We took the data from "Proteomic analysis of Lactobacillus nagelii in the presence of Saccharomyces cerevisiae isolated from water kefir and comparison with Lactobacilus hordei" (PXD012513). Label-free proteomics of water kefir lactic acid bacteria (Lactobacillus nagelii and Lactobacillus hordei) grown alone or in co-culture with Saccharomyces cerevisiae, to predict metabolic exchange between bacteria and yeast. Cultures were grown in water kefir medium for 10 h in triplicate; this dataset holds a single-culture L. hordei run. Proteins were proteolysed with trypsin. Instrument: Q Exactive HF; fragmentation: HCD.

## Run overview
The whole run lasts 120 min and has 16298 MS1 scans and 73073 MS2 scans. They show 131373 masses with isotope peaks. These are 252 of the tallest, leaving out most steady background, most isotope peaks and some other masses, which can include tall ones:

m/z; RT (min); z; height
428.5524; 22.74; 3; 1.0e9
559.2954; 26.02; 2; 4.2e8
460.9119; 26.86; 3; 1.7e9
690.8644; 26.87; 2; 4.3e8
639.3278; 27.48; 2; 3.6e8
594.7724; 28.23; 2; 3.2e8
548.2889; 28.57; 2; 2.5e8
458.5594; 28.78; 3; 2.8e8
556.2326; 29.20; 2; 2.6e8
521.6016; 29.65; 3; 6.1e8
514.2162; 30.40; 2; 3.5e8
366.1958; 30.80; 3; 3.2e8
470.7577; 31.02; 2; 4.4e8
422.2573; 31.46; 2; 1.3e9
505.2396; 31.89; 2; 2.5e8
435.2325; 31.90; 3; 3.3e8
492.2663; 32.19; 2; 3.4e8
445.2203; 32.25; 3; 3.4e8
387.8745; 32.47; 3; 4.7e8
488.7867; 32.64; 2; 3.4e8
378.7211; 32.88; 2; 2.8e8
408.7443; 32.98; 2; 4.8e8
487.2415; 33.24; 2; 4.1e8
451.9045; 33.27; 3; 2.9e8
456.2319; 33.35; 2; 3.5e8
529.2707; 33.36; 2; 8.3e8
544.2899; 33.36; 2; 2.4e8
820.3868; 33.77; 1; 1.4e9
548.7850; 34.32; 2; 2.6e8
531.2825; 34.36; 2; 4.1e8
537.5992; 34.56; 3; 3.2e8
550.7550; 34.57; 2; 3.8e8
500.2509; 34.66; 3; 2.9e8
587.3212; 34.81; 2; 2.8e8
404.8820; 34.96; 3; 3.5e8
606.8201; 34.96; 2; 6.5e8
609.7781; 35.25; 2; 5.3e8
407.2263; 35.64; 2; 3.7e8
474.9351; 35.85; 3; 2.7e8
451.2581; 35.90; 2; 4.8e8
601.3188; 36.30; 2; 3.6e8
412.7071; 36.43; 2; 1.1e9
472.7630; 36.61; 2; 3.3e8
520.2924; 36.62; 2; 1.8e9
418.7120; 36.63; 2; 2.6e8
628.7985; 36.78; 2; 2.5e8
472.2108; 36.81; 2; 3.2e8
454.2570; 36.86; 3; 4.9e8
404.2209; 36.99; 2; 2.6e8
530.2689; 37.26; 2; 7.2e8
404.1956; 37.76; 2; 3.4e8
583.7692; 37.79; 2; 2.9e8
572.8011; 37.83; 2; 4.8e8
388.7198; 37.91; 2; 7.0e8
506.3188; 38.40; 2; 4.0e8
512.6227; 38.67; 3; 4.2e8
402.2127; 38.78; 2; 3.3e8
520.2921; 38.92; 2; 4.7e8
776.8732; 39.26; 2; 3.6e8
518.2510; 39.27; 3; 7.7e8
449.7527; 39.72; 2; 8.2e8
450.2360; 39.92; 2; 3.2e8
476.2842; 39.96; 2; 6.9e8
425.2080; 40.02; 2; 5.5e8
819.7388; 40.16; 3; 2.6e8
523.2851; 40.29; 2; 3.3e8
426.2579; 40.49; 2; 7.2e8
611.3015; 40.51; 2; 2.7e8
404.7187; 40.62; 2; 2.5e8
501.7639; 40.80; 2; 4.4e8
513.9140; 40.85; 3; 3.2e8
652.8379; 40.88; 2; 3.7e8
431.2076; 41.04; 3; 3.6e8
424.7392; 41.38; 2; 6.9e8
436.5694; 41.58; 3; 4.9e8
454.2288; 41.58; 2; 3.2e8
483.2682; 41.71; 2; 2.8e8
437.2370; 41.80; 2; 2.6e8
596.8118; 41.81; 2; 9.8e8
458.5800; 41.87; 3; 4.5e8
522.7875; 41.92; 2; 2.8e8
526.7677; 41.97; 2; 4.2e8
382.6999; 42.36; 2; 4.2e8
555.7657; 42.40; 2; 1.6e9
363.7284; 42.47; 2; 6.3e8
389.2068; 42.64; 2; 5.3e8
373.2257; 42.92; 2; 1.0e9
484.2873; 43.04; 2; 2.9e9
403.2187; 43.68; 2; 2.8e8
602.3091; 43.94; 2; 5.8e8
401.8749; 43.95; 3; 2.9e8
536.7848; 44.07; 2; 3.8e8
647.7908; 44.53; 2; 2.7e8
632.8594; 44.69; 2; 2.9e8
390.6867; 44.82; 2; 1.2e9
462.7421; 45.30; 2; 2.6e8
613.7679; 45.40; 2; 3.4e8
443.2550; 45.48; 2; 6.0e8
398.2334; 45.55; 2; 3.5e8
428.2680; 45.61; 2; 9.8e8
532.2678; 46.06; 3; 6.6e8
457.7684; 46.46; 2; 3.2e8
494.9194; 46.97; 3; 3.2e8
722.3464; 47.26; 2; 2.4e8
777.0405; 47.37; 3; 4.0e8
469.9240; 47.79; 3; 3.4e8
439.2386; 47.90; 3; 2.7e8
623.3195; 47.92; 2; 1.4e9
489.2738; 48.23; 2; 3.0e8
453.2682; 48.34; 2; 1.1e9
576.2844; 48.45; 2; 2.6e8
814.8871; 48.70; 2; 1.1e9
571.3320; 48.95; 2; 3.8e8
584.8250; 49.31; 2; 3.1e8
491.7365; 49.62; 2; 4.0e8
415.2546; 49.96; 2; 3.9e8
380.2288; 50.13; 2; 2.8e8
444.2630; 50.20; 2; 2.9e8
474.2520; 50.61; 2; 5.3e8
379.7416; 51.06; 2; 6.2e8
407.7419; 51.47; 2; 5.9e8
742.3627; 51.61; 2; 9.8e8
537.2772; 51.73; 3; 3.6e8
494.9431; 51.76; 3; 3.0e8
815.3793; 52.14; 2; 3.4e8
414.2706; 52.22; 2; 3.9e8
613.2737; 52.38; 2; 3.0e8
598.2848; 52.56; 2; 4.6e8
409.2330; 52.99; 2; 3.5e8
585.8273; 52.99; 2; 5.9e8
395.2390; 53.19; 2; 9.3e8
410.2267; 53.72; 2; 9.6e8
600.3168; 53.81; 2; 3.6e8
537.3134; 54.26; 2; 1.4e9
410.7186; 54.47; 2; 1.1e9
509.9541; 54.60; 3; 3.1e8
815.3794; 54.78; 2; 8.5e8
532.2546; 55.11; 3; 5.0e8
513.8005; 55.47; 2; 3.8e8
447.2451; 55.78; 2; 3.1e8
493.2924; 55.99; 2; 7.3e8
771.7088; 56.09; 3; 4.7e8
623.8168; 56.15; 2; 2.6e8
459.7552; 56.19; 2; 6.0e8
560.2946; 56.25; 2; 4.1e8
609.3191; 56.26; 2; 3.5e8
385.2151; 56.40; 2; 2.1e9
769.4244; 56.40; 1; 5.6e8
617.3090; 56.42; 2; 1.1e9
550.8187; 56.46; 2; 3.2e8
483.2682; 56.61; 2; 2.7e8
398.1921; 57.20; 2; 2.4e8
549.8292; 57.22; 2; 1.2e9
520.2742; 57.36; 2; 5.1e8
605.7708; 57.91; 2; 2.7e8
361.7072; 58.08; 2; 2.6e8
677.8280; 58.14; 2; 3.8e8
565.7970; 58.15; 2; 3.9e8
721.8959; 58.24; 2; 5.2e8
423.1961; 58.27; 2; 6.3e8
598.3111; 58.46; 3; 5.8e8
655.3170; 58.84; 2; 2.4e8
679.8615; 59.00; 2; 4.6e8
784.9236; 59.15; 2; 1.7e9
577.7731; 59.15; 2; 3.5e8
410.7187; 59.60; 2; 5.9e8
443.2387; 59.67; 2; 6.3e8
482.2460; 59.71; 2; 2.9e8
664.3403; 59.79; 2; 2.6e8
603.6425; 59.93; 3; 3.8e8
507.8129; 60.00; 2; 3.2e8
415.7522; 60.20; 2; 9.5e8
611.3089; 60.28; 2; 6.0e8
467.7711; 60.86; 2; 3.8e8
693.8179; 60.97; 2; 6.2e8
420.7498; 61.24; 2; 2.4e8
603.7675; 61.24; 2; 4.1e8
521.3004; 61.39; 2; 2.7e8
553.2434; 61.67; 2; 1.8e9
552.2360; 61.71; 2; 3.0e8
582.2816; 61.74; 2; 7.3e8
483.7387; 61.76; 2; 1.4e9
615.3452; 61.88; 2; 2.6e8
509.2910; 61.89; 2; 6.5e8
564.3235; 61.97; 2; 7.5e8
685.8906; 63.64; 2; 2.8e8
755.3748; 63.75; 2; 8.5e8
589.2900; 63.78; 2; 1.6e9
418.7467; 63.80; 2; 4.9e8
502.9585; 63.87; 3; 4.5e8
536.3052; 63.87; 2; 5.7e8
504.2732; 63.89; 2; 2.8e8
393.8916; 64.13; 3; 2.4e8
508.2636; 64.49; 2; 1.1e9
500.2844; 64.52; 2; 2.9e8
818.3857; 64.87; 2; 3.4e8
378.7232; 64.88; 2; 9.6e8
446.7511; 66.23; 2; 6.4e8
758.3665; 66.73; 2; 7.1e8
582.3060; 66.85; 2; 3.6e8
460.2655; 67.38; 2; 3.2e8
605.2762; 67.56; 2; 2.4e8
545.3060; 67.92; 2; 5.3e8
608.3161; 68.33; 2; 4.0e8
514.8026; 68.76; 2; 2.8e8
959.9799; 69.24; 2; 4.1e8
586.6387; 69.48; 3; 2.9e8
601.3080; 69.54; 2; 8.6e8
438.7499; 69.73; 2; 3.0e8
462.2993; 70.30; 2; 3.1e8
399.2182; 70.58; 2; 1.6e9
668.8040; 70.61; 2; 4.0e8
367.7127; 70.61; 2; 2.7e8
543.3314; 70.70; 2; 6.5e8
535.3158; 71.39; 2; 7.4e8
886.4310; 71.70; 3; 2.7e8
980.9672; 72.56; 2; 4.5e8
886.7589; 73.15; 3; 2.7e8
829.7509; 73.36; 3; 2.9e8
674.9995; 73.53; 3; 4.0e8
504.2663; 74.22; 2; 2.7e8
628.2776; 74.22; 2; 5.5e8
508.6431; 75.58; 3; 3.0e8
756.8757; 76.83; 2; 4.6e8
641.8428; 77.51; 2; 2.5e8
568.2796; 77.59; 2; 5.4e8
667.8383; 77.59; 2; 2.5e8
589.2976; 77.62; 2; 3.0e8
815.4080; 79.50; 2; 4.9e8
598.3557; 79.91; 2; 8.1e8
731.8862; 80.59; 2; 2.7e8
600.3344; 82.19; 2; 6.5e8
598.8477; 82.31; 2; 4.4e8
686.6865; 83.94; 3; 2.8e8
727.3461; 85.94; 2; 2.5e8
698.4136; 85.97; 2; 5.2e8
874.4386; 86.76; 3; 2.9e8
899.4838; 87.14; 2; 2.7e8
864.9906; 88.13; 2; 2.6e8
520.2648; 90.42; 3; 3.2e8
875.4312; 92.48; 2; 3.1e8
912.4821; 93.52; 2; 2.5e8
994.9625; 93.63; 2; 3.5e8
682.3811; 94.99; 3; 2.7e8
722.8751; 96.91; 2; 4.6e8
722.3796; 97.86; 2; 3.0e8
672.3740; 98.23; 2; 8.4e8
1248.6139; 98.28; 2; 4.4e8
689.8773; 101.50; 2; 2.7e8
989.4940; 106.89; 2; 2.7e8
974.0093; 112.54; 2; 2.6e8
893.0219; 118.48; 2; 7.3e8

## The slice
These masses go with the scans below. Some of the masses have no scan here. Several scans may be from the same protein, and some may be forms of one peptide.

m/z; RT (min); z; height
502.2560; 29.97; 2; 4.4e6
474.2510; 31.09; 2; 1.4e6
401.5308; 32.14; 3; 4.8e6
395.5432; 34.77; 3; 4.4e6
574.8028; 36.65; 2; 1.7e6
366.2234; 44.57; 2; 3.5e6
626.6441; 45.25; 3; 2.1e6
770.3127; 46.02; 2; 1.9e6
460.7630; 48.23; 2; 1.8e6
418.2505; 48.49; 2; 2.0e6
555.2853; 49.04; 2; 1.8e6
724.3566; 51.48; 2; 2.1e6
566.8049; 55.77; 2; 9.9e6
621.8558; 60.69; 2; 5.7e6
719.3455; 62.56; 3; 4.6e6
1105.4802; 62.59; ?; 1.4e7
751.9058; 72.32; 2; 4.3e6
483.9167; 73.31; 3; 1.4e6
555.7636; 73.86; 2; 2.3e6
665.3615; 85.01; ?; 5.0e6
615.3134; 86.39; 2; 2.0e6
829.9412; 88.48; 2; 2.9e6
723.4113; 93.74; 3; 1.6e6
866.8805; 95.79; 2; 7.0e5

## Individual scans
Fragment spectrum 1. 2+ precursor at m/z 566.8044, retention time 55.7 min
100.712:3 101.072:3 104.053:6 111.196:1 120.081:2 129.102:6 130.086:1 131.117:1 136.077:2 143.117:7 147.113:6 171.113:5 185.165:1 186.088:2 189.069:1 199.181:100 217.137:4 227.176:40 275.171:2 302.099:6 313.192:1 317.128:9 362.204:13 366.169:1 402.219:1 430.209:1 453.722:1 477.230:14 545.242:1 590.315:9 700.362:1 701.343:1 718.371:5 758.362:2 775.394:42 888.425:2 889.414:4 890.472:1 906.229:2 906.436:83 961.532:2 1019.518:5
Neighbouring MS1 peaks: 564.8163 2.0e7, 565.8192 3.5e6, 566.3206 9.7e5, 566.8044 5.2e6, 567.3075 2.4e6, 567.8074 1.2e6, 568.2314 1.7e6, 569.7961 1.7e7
Top candidate: LIMGQIDSQK, probability 0.99
From: Cell shape-determining protein MreC (BSQ49_04685, A0A3Q8CSM8, Liquorilactobacillus hordei)
Marked peaks:
147.11: y(1)
275.17: y(2)
362.20: y(3)
477.23: y(4)
590.32: y(5)
718.37: y(6)
775.39: y(7)
906.44: y(8)
453.72: y(8)++
1019.52: y(9)
227.18: b(2)
129.10: y(1)-H2O
130.09: y(1)-NH3
700.36: y(6)-H2O
701.34: y(6)-NH3
758.36: y(7)-NH3
888.43: y(8)-H2O
889.41: y(8)-NH3
199.18: a(2)
186.09: internal GQ
189.07: internal MG
317.13: internal MGQ
430.21: internal IMGQ
101.07: imm. Q
104.05: imm. M

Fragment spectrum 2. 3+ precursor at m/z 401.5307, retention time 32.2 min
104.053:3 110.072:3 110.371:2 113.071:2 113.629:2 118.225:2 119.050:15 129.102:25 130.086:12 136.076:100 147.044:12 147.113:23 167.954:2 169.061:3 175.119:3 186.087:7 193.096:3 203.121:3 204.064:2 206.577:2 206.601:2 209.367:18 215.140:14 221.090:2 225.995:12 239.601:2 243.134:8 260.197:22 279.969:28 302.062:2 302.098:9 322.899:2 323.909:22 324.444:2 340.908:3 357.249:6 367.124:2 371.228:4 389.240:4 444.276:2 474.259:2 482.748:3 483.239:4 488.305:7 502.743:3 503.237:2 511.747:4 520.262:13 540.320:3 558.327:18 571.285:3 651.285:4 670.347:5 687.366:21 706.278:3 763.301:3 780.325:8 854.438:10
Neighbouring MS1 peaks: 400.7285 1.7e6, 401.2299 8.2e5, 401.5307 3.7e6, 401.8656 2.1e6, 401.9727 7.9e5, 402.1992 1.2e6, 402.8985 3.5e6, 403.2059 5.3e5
Top candidate: YGQDNHVELK, probability 0.99
From: Cd(2+)-exporting ATPase (BSQ49_04245, A0A3Q8CK23, Liquorilactobacillus hordei)
Marked peaks:
147.11: y(1)
260.20: y(2)
389.24: y(3)
488.31: y(4)
854.44: y(7)
520.26: y(9)++
221.09: b(2)
129.10: y(1)-H2O
130.09: y(1)-NH3
371.23: y(3)-H2O
482.75: y(8)-H2O++
483.24: y(8)-NH3++
511.75: y(9)-NH3++
193.10: a(2)
186.09: internal GQ
215.14: internal EL-CO
243.13: internal EL
110.07: imm. H
136.08: imm. Y

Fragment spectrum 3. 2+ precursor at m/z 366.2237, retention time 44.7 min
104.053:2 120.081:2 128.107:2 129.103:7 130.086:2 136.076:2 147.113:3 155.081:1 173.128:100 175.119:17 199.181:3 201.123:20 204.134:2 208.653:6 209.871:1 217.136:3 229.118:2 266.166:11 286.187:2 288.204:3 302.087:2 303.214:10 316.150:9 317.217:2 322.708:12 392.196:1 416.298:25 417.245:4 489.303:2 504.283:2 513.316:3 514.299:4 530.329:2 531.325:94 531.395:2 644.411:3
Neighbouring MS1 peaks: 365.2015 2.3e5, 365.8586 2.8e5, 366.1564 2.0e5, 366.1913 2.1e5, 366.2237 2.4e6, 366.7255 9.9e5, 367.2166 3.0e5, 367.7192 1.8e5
Top candidate: SVKNVGK, probability 0.30
Marked peaks:
147.11: y(1)
204.13: y(2)
417.25: y(4)
644.41: y(6)
322.71: y(6)++
129.10: y(1)-H2O
130.09: y(1)-NH3

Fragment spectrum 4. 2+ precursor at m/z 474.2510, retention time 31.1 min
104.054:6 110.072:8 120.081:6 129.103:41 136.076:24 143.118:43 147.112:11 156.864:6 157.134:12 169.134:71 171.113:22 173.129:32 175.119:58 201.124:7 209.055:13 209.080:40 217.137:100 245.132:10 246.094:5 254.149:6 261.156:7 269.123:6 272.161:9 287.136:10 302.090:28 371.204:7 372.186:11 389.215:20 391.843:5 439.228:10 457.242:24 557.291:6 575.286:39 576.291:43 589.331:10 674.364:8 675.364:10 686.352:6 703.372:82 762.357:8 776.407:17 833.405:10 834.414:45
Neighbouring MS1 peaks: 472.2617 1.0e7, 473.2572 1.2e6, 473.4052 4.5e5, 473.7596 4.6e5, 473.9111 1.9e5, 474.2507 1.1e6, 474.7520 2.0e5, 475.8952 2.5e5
Top candidate: IMNSIQNK, probability 0.99
From: Pin-related site-specific recombinase/DNA invertase (BSQ49_12425, A0A3Q8CF36, Liquorilactobacillus hordei)
Marked peaks:
147.11: y(1)
261.16: y(2)
389.22: y(3)
589.33: y(5)
703.37: y(6)
834.41: y(7)
245.13: b(2)
129.10: y(1)-H2O
371.20: y(3)-H2O
372.19: y(3)-NH3
686.35: y(6)-NH3
217.14: a(2)
104.05: imm. M

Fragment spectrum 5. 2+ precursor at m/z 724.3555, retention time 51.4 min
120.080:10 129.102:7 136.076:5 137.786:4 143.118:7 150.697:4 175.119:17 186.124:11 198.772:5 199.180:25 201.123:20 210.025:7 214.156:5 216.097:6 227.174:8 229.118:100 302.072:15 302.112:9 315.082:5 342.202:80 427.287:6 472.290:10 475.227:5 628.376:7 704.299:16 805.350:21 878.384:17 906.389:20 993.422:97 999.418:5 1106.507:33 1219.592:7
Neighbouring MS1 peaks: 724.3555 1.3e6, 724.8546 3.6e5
Top candidate: VELISTTNDNADR, probability 0.99
From: Cell shape-determining protein MreC (BSQ49_04685, A0A3Q8CSM8, Liquorilactobacillus hordei)
Marked peaks:
175.12: y(1)
475.23: y(4)
704.30: y(6)
805.35: y(7)
906.39: y(8)
993.42: y(9)
1106.51: y(10)
1219.59: y(11)
229.12: b(2)
342.20: b(3)
201.12: a(2)
199.18: internal LI-CO
216.10: internal TN
227.17: internal LI

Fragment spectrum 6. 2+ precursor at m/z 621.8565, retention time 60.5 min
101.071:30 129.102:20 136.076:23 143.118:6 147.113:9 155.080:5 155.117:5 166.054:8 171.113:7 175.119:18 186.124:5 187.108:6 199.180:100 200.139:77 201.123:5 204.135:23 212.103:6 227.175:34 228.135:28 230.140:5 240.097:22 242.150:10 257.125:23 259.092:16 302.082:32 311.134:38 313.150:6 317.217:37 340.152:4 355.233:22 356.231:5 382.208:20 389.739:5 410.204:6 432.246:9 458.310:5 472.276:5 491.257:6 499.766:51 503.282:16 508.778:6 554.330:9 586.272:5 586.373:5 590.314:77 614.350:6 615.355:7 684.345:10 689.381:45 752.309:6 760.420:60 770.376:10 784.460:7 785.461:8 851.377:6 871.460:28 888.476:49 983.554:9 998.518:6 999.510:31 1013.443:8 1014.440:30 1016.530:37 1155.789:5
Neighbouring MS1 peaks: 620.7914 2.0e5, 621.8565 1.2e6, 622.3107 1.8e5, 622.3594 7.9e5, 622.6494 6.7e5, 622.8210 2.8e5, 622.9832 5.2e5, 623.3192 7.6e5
Top candidate: LIQQAVSADLGK, probability 0.99
From: Histidinol-phosphatase (BSQ49_08455, A0A3Q8CXW4, Liquorilactobacillus hordei)
Marked peaks:
147.11: y(1)
204.14: y(2)
317.22: y(3)
432.25: y(4)
503.28: y(5)
590.31: y(6)
689.38: y(7)
760.42: y(8)
888.48: y(9)
1016.53: y(10)
508.78: y(10)++
227.18: b(2)
355.23: b(3)
554.33: b(5)
129.10: y(1)-H2O
186.12: y(2)-H2O
187.11: y(2)-NH3
871.46: y(9)-NH3
998.52: y(10)-H2O
999.51: y(10)-NH3
499.77: y(10)-H2O++
199.18: a(2)
143.12: internal AV-CO
171.11: internal AV
242.15: internal IQ
257.13: internal QQ
101.07: imm. Q

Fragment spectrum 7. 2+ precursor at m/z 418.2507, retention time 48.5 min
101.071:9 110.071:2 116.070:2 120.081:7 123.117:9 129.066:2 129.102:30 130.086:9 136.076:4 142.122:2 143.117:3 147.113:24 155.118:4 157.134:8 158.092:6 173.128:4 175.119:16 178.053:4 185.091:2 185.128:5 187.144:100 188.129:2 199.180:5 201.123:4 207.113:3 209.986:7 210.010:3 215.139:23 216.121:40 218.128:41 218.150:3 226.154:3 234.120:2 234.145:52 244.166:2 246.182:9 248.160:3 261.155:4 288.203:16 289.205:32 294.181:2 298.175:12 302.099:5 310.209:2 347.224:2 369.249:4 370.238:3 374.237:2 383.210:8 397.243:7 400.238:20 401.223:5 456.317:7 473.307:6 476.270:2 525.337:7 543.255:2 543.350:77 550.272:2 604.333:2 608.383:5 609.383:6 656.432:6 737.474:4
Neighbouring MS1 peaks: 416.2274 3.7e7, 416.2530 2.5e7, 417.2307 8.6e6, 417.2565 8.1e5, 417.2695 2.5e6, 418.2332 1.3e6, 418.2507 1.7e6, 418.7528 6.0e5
Top candidate: FLLDLSK, probability 0.90
From: U4/U6 small nuclear ribonucleoprotein PRP3 (PRP3, Q03338, Saccharomyces cerevisiae)
Marked peaks:
147.11: y(1)
234.15: y(2)
347.22: y(3)
261.16: b(2)
374.24: b(3)
129.10: y(1)-H2O
130.09: y(1)-NH3
120.08: imm. F

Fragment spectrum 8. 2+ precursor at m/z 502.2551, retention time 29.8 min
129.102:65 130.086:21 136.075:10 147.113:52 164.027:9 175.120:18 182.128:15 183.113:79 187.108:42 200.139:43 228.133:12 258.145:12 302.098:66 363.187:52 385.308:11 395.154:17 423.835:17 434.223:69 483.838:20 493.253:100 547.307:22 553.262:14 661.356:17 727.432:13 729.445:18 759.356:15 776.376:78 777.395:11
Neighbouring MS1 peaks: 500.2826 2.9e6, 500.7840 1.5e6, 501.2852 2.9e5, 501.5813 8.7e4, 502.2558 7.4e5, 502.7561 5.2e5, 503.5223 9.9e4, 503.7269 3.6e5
Top candidate: QVDNLASEK, probability 0.99
From: Cell shape-determining protein MreC (BSQ49_04685, A0A3Q8CSM8, Liquorilactobacillus hordei)
Marked peaks:
147.11: y(1)
363.19: y(3)
434.22: y(4)
547.31: y(5)
661.36: y(6)
776.38: y(7)
228.13: b(2)
129.10: y(1)-H2O
130.09: y(1)-NH3
258.15: y(2)-H2O
759.36: y(7)-NH3
553.26: b(5)-NH3
200.14: a(2)
493.25: prec-H2O++

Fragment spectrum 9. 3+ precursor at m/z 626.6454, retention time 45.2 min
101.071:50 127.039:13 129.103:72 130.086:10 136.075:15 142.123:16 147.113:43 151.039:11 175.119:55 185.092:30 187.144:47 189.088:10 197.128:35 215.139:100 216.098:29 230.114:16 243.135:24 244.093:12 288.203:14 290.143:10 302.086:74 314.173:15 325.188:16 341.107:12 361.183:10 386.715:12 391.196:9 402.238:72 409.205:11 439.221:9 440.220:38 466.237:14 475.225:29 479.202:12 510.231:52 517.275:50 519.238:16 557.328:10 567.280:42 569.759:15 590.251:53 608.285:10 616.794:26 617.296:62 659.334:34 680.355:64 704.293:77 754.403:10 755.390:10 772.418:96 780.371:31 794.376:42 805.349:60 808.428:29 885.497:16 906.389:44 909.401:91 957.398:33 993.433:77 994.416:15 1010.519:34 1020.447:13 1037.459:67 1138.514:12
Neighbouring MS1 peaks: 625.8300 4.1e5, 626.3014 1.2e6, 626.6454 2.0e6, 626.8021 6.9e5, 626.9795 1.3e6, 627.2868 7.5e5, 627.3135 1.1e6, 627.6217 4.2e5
Compared with scan 5, this peptide measures about 430.22 Da heavier. Recurring here: scan 5's y(1), y(4), y(6), y(7), y(8) and y(9). Moved by the same mass: scan 5's b(2) to 659.33 (b(6) here), b(3) to 772.42 (b(7) here).
Top candidate: TNSKVELISTTNDNADR, probability 0.99
From: Cell shape-determining protein MreC (BSQ49_04685, A0A3Q8CSM8, Liquorilactobacillus hordei)
Marked peaks:
175.12: y(1)
290.14: y(2)
361.18: y(3)
475.23: y(4)
590.25: y(5)
704.29: y(6)
805.35: y(7)
906.39: y(8)
993.43: y(9)
216.10: b(2)
659.33: b(6)
772.42: b(7)
386.72: b(7)++
885.50: b(8)
754.40: b(7)-H2O
755.39: b(7)-NH3

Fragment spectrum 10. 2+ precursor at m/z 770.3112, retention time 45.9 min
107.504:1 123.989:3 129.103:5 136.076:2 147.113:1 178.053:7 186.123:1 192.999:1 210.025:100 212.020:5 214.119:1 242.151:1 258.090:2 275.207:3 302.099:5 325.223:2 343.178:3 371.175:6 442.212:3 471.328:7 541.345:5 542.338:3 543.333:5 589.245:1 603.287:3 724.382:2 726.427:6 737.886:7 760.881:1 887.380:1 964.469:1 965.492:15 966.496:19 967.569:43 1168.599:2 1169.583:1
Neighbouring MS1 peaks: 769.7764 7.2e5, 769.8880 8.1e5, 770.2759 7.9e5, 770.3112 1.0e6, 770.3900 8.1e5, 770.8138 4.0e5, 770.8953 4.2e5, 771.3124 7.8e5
Top candidate: none found

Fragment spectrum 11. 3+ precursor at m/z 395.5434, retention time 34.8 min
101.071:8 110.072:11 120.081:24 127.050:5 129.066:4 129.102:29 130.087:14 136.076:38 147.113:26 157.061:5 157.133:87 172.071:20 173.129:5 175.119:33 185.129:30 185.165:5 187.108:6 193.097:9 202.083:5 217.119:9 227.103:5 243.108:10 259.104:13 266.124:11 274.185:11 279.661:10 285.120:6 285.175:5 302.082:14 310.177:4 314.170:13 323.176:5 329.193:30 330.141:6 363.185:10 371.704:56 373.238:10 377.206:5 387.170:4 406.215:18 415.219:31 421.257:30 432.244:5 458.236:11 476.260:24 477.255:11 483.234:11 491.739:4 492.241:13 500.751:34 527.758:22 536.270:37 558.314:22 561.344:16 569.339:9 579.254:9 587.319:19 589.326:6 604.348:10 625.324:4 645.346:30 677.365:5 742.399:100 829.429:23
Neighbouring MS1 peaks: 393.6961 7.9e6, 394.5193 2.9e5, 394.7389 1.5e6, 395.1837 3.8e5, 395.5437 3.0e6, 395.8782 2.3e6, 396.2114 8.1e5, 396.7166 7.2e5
Top candidate: IAGNSPSHFVR, probability 0.99
From: Cd(2+)-exporting ATPase (BSQ49_04245, A0A3Q8CK23, Liquorilactobacillus hordei)
Marked peaks:
175.12: y(1)
274.19: y(2)
421.26: y(3)
558.31: y(4)
279.66: y(4)++
645.35: y(5)
323.18: y(5)++
742.40: y(6)
371.70: y(6)++
829.43: y(7)
415.22: y(7)++
500.75: y(9)++
536.27: y(10)++
185.13: b(2)
314.17: y(5)-H2O++
406.22: y(7)-H2O++
492.24: y(9)-NH3++
527.76: y(10)-NH3++
157.13: a(2)
101.07: internal AG-CO
129.07: internal AG
172.07: internal GN
202.08: internal NS
243.11: internal AGN
259.10: internal GNS
330.14: internal AGNS
110.07: imm. H
120.08: imm. F

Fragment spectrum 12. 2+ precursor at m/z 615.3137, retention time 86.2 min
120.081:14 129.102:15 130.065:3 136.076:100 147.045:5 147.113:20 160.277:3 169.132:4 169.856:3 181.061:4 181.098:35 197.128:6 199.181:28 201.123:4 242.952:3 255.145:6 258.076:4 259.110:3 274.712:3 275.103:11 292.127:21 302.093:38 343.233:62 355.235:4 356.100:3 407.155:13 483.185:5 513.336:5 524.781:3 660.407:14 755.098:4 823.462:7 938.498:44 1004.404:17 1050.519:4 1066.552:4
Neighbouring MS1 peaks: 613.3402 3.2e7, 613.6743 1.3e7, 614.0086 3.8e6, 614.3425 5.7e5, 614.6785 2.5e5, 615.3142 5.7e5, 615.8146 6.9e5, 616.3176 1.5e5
Top candidate: YQDYFGLPVK, probability 0.99
From: Histidinol-phosphatase (BSQ49_08455, A0A3Q8CXW4, Liquorilactobacillus hordei)
Marked peaks:
147.11: y(1)
343.23: y(3)
513.34: y(5)
660.41: y(6)
823.46: y(7)
938.50: y(8)
1066.55: y(9)
292.13: b(2)
407.16: b(3)
129.10: y(1)-H2O
524.78: y(9)-H2O++
275.10: b(2)-NH3
169.13: internal PV-CO
197.13: internal PV
483.19: internal DYFG
120.08: imm. F
136.08: imm. Y

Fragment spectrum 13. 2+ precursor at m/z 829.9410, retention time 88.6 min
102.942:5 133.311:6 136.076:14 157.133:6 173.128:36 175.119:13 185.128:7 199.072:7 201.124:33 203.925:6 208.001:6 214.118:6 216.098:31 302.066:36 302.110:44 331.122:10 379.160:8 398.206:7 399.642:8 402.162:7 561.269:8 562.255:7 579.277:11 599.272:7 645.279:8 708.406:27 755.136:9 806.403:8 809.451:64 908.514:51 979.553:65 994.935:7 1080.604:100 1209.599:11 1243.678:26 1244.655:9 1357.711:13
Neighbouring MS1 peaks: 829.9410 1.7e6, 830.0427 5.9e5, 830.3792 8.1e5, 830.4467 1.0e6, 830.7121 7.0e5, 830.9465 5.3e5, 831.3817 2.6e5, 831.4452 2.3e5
Top candidate: SLTNYTAVTSYVIAR, probability 0.99
From: Cell shape-determining protein MreC (BSQ49_04685, A0A3Q8CSM8, Liquorilactobacillus hordei)
Marked peaks:
175.12: y(1)
708.41: y(6)
809.45: y(7)
908.51: y(8)
979.55: y(9)
1080.60: y(10)
1243.68: y(11)
1357.71: y(12)
201.12: b(2)
579.28: b(5)
398.21: b(4)-H2O
561.27: b(5)-H2O
562.26: b(5)-NH3
173.13: a(2)
157.13: internal IA-CO
185.13: internal IA
216.10: internal TN
379.16: internal TNY
136.08: imm. Y

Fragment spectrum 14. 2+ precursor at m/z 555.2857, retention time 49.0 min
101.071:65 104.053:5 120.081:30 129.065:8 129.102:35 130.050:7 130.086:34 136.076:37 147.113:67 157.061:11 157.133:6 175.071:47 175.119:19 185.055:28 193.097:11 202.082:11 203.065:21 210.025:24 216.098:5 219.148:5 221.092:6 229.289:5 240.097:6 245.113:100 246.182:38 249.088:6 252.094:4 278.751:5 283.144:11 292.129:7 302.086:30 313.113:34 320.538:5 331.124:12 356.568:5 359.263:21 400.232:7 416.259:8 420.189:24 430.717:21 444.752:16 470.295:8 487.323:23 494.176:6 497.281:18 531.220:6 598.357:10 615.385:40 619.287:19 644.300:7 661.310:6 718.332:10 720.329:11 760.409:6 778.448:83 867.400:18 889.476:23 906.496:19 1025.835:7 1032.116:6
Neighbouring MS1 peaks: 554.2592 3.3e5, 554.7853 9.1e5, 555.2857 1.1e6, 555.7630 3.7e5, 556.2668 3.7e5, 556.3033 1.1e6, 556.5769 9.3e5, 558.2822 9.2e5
Top candidate: DSQYQQLVK with an M+1 precursor, probability 0.99
From: Cd(2+)-exporting ATPase (BSQ49_04245, A0A3Q8CK23, Liquorilactobacillus hordei)
Marked peaks:
147.11: y(1)
246.18: y(2)
359.26: y(3)
487.32: y(4)
615.39: y(5)
778.45: y(6)
906.50: y(7)
497.28: y(8)++
203.07: b(2)
331.12: b(3)
129.10: y(1)-H2O
130.09: y(1)-NH3
470.30: y(4)-NH3
598.36: y(5)-NH3
889.48: y(7)-NH3
185.06: b(2)-H2O
313.11: b(3)-H2O
175.07: a(2)
216.10: internal SQ
292.13: internal QY
420.19: internal QYQ
101.07: imm. Q
136.08: imm. Y

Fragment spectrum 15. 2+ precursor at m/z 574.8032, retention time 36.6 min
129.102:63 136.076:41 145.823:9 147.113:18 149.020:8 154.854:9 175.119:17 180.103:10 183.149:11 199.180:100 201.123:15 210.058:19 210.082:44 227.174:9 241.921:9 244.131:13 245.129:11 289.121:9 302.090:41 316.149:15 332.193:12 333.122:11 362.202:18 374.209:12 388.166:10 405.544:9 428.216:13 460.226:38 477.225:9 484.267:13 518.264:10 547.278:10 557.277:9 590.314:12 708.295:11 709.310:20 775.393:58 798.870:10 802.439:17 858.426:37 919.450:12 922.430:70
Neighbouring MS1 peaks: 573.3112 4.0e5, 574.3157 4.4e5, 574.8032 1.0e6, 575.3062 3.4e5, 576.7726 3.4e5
Against scan 1, the neutral mass is about 16.00 Da heavier. Shared peaks include that scan's b(2), y(1), y(3), y(4), y(5) and y(7). Moved by the same mass: scan 1's y(8) to 922.43.
Top candidate: LIM[Oxidation]GQIDSQK, probability 0.99
From: Cell shape-determining protein MreC (BSQ49_04685, A0A3Q8CSM8, Liquorilactobacillus hordei)
Marked peaks:
147.11: y(1)
362.20: y(3)
477.23: y(4)
590.31: y(5)
775.39: y(7)
922.43: y(8)
518.26: y(9)++
227.17: b(2)
374.21: b(3)
129.10: y(1)-H2O
858.43: y(8)-CH4SO
199.18: a(2)
316.15: internal IDS
333.12: internal M[Oxidation]GQ

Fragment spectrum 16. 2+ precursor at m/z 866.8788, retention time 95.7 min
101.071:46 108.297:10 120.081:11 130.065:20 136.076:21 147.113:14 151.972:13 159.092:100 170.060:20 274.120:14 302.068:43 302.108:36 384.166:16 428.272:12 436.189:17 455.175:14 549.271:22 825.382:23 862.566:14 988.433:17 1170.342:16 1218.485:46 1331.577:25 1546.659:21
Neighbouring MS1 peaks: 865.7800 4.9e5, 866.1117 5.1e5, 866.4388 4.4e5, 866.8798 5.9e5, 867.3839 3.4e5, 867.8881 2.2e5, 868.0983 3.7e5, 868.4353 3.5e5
Top candidate: WSQLDDYFELC[Carbamidomethyl]EK, probability 0.99
From: Histidinol-phosphatase (BSQ49_08455, A0A3Q8CXW4, Liquorilactobacillus hordei)
Marked peaks:
147.11: y(1)
436.19: y(3)
549.27: y(4)
825.38: y(6)
988.43: y(7)
1218.49: y(9)
1331.58: y(10)
1546.66: y(12)
274.12: b(2)
384.17: b(3)-H2O
101.07: imm. Q
120.08: imm. F
136.08: imm. Y
159.09: imm. W

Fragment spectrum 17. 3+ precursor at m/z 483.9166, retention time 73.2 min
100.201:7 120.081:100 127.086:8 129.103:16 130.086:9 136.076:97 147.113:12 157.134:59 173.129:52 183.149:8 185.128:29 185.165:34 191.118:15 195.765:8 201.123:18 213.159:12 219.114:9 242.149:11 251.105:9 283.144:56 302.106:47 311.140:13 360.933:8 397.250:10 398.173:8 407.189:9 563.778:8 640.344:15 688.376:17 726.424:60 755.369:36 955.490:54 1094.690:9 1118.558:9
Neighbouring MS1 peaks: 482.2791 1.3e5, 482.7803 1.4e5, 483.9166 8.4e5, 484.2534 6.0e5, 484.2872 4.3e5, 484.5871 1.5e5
Top candidate: LAFYSLDNEHIK, probability 0.99
From: Transcriptional regulator (BSQ49_12625, A0A3Q8CZN3, Liquorilactobacillus hordei)
Marked peaks:
147.11: y(1)
397.25: y(3)
640.34: y(5)
755.37: y(6)
955.49: y(8)
1118.56: y(9)
185.13: b(2)
129.10: y(1)-H2O
130.09: y(1)-NH3
157.13: a(2)
173.13: internal SL-CO
191.12: internal AF-CO
201.12: internal SL
219.11: internal AF
251.11: internal YS
283.14: internal FY-CO
311.14: internal FY
398.17: internal FYS
120.08: imm. F
136.08: imm. Y

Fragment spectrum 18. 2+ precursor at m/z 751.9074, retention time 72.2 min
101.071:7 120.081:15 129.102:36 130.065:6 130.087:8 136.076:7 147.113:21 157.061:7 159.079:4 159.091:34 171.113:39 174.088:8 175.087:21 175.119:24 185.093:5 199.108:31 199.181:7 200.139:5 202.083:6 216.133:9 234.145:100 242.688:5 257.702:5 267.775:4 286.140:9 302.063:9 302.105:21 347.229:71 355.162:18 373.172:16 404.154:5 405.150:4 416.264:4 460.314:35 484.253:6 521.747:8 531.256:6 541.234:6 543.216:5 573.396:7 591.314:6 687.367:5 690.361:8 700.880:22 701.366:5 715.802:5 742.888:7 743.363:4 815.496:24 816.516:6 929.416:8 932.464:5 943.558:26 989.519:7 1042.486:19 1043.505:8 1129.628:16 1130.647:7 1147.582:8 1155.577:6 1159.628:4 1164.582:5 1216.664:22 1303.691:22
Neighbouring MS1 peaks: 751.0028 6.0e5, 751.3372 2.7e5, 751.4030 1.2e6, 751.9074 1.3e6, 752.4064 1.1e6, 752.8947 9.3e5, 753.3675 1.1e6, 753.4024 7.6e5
Top candidate: TPSSWQNQIIISK with an M+1 precursor, probability 0.99
From: Cell shape-determining protein MreC (BSQ49_04685, A0A3Q8CSM8, Liquorilactobacillus hordei)
Marked peaks:
147.11: y(1)
234.15: y(2)
347.23: y(3)
460.31: y(4)
573.40: y(5)
815.50: y(7)
943.56: y(8)
1129.63: y(9)
1216.66: y(10)
1303.69: y(11)
700.88: y(12)++
199.11: b(2)
286.14: b(3)
373.17: b(4)
929.42: b(8)
1042.49: b(9)
1155.58: b(10)
129.10: y(1)-H2O
130.09: y(1)-NH3
216.13: y(2)-H2O
355.16: b(4)-H2O
541.23: b(5)-H2O
171.11: a(2)
742.89: prec-NH3++
185.09: internal PS
484.25: internal QNQI
101.07: imm. Q
159.09: imm. W

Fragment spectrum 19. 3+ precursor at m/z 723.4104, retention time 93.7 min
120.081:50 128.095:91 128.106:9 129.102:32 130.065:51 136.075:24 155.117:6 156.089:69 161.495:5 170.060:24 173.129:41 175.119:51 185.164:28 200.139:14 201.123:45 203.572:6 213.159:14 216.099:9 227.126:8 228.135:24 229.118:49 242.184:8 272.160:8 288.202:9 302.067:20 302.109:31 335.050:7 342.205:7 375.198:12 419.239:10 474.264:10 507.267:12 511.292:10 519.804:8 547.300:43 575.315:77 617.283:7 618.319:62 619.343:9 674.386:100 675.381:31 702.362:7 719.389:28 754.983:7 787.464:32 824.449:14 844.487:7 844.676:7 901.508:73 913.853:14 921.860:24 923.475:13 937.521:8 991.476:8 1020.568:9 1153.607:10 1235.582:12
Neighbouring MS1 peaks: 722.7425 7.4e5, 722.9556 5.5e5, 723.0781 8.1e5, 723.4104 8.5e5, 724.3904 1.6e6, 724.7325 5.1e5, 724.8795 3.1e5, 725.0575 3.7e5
Top candidate: VEIKPAADLTNLNIVTVAER with an M+2 precursor, probability 0.95
From: Cell shape-determining protein MreC (BSQ49_04685, A0A3Q8CSM8, Liquorilactobacillus hordei)
Marked peaks:
175.12: y(1)
375.20: y(3)
474.26: y(4)
575.32: y(5)
674.39: y(6)
787.46: y(7)
901.51: y(8)
229.12: b(2)
342.21: b(3)
824.45: b(8)
937.52: b(9)
1020.57: b(10)-H2O
201.12: a(2)
272.16: internal TVA

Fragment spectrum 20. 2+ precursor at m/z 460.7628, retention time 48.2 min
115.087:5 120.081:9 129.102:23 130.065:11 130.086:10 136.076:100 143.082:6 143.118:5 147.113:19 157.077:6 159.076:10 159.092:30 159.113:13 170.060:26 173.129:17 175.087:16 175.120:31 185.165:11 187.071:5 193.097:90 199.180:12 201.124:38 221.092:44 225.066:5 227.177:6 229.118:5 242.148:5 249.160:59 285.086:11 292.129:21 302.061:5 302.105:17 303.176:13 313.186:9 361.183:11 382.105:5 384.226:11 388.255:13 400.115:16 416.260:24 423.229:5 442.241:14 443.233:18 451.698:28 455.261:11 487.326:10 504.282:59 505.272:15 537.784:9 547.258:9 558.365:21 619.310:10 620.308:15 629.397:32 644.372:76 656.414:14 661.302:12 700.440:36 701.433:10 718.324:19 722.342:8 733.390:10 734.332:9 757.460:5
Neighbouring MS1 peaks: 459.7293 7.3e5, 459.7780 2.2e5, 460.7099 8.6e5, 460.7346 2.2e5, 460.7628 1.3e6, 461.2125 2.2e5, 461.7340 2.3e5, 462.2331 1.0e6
Top candidate: YGNVINIK, probability 0.60
From: Histidinol-phosphatase (BSQ49_08455, A0A3Q8CXW4, Liquorilactobacillus hordei), if the peptide is right
Marked peaks:
147.11: y(1)
487.33: y(4)
700.44: y(6)
757.46: y(7)
221.09: b(2)
129.10: y(1)-H2O
130.09: y(1)-NH3
193.10: a(2)
384.23: internal GNVI
136.08: imm. Y

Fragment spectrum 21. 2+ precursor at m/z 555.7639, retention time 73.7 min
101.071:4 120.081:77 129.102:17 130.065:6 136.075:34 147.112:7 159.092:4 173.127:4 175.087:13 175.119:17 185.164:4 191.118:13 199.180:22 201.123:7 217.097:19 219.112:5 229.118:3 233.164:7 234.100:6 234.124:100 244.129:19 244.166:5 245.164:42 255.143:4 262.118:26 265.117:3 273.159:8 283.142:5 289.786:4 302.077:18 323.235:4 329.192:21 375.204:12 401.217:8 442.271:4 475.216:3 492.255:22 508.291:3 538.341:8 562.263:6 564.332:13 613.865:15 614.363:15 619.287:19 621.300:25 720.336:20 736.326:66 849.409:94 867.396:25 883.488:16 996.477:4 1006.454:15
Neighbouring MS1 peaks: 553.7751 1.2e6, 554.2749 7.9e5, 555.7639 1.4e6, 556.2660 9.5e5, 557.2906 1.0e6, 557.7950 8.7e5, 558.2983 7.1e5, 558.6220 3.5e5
Top candidate: NFLDEYGPR, probability 0.99
From: Histidinol-phosphatase (BSQ49_08455, A0A3Q8CXW4, Liquorilactobacillus hordei)
Marked peaks:
175.12: y(1)
329.19: y(3)
492.26: y(4)
621.30: y(5)
736.33: y(6)
849.41: y(7)
996.48: y(8)
262.12: b(2)
375.20: b(3)
255.14: y(2)-NH3
234.12: a(2)
201.12: internal LD-CO
229.12: internal LD
120.08: imm. F
136.08: imm. Y

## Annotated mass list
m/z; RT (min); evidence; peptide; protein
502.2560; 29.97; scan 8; QVDNLASEK; Cell shape-determining protein MreC (A0A3Q8CSM8)
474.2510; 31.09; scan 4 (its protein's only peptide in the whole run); IMNSIQNK; Pin-related site-specific recombinase/DNA invertase (A0A3Q8CF36) (rests on one peptide)
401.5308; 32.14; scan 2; YGQDNHVELK; Cd(2+)-exporting ATPase (A0A3Q8CK23)
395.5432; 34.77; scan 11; IAGNSPSHFVR; Cd(2+)-exporting ATPase (A0A3Q8CK23)
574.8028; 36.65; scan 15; LIM[Oxidation]GQIDSQK; Cell shape-determining protein MreC (A0A3Q8CSM8)
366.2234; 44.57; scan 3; SVKNVGK (only a guess); -
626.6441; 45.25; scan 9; TNSKVELISTTNDNADR; Cell shape-determining protein MreC (A0A3Q8CSM8)
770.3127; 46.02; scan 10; not assigned; -
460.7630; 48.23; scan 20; YGNVINIK (uncertain); Histidinol-phosphatase (A0A3Q8CXW4), if the peptide is right
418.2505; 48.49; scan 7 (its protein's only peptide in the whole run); FLLDLSK; PRP3 (rests on one peptide)
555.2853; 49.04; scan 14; DSQYQQLVK with an M+1 precursor; Cd(2+)-exporting ATPase (A0A3Q8CK23)
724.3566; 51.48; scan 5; VELISTTNDNADR; Cell shape-determining protein MreC (A0A3Q8CSM8)
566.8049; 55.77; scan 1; LIMGQIDSQK; Cell shape-determining protein MreC (A0A3Q8CSM8)
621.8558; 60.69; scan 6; LIQQAVSADLGK; Histidinol-phosphatase (A0A3Q8CXW4)
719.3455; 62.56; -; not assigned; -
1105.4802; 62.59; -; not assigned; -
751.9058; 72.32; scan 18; TPSSWQNQIIISK with an M+1 precursor; Cell shape-determining protein MreC (A0A3Q8CSM8)
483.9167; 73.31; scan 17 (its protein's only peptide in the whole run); LAFYSLDNEHIK; Transcriptional regulator (A0A3Q8CZN3) (rests on one peptide)
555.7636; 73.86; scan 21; NFLDEYGPR; Histidinol-phosphatase (A0A3Q8CXW4)
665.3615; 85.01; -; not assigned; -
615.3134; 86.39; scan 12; YQDYFGLPVK; Histidinol-phosphatase (A0A3Q8CXW4)
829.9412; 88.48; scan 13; SLTNYTAVTSYVIAR; Cell shape-determining protein MreC (A0A3Q8CSM8)
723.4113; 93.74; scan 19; VEIKPAADLTNLNIVTVAER with an M+2 precursor; Cell shape-determining protein MreC (A0A3Q8CSM8)
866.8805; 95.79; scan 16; WSQLDDYFELC[Carbamidomethyl]EK; Histidinol-phosphatase (A0A3Q8CXW4)

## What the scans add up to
- Scans 1, 5, 8, 9, 13, 15, 18 and 19: 7 peptides of Cell shape-determining protein MreC (BSQ49_04685, A0A3Q8CSM8, Liquorilactobacillus hordei). These scans cover residues 85-93, 115-142, 170-186, 212-221 and 261-280 of its 282 residues.
- Scans 2, 11 and 14: 3 peptides of Cd(2+)-exporting ATPase (BSQ49_04245, A0A3Q8CK23, Liquorilactobacillus hordei). These scans cover residues 200-208, 212-222 and 352-361 of its 607 residues.
- Scans 6, 12, 16 and 21: 4 peptides of Histidinol-phosphatase (BSQ49_08455, A0A3Q8CXW4, Liquorilactobacillus hordei). These scans cover residues 65-77, 106-114, 163-174 and 189-198 of its 281 residues. Scan 20 may belong here too.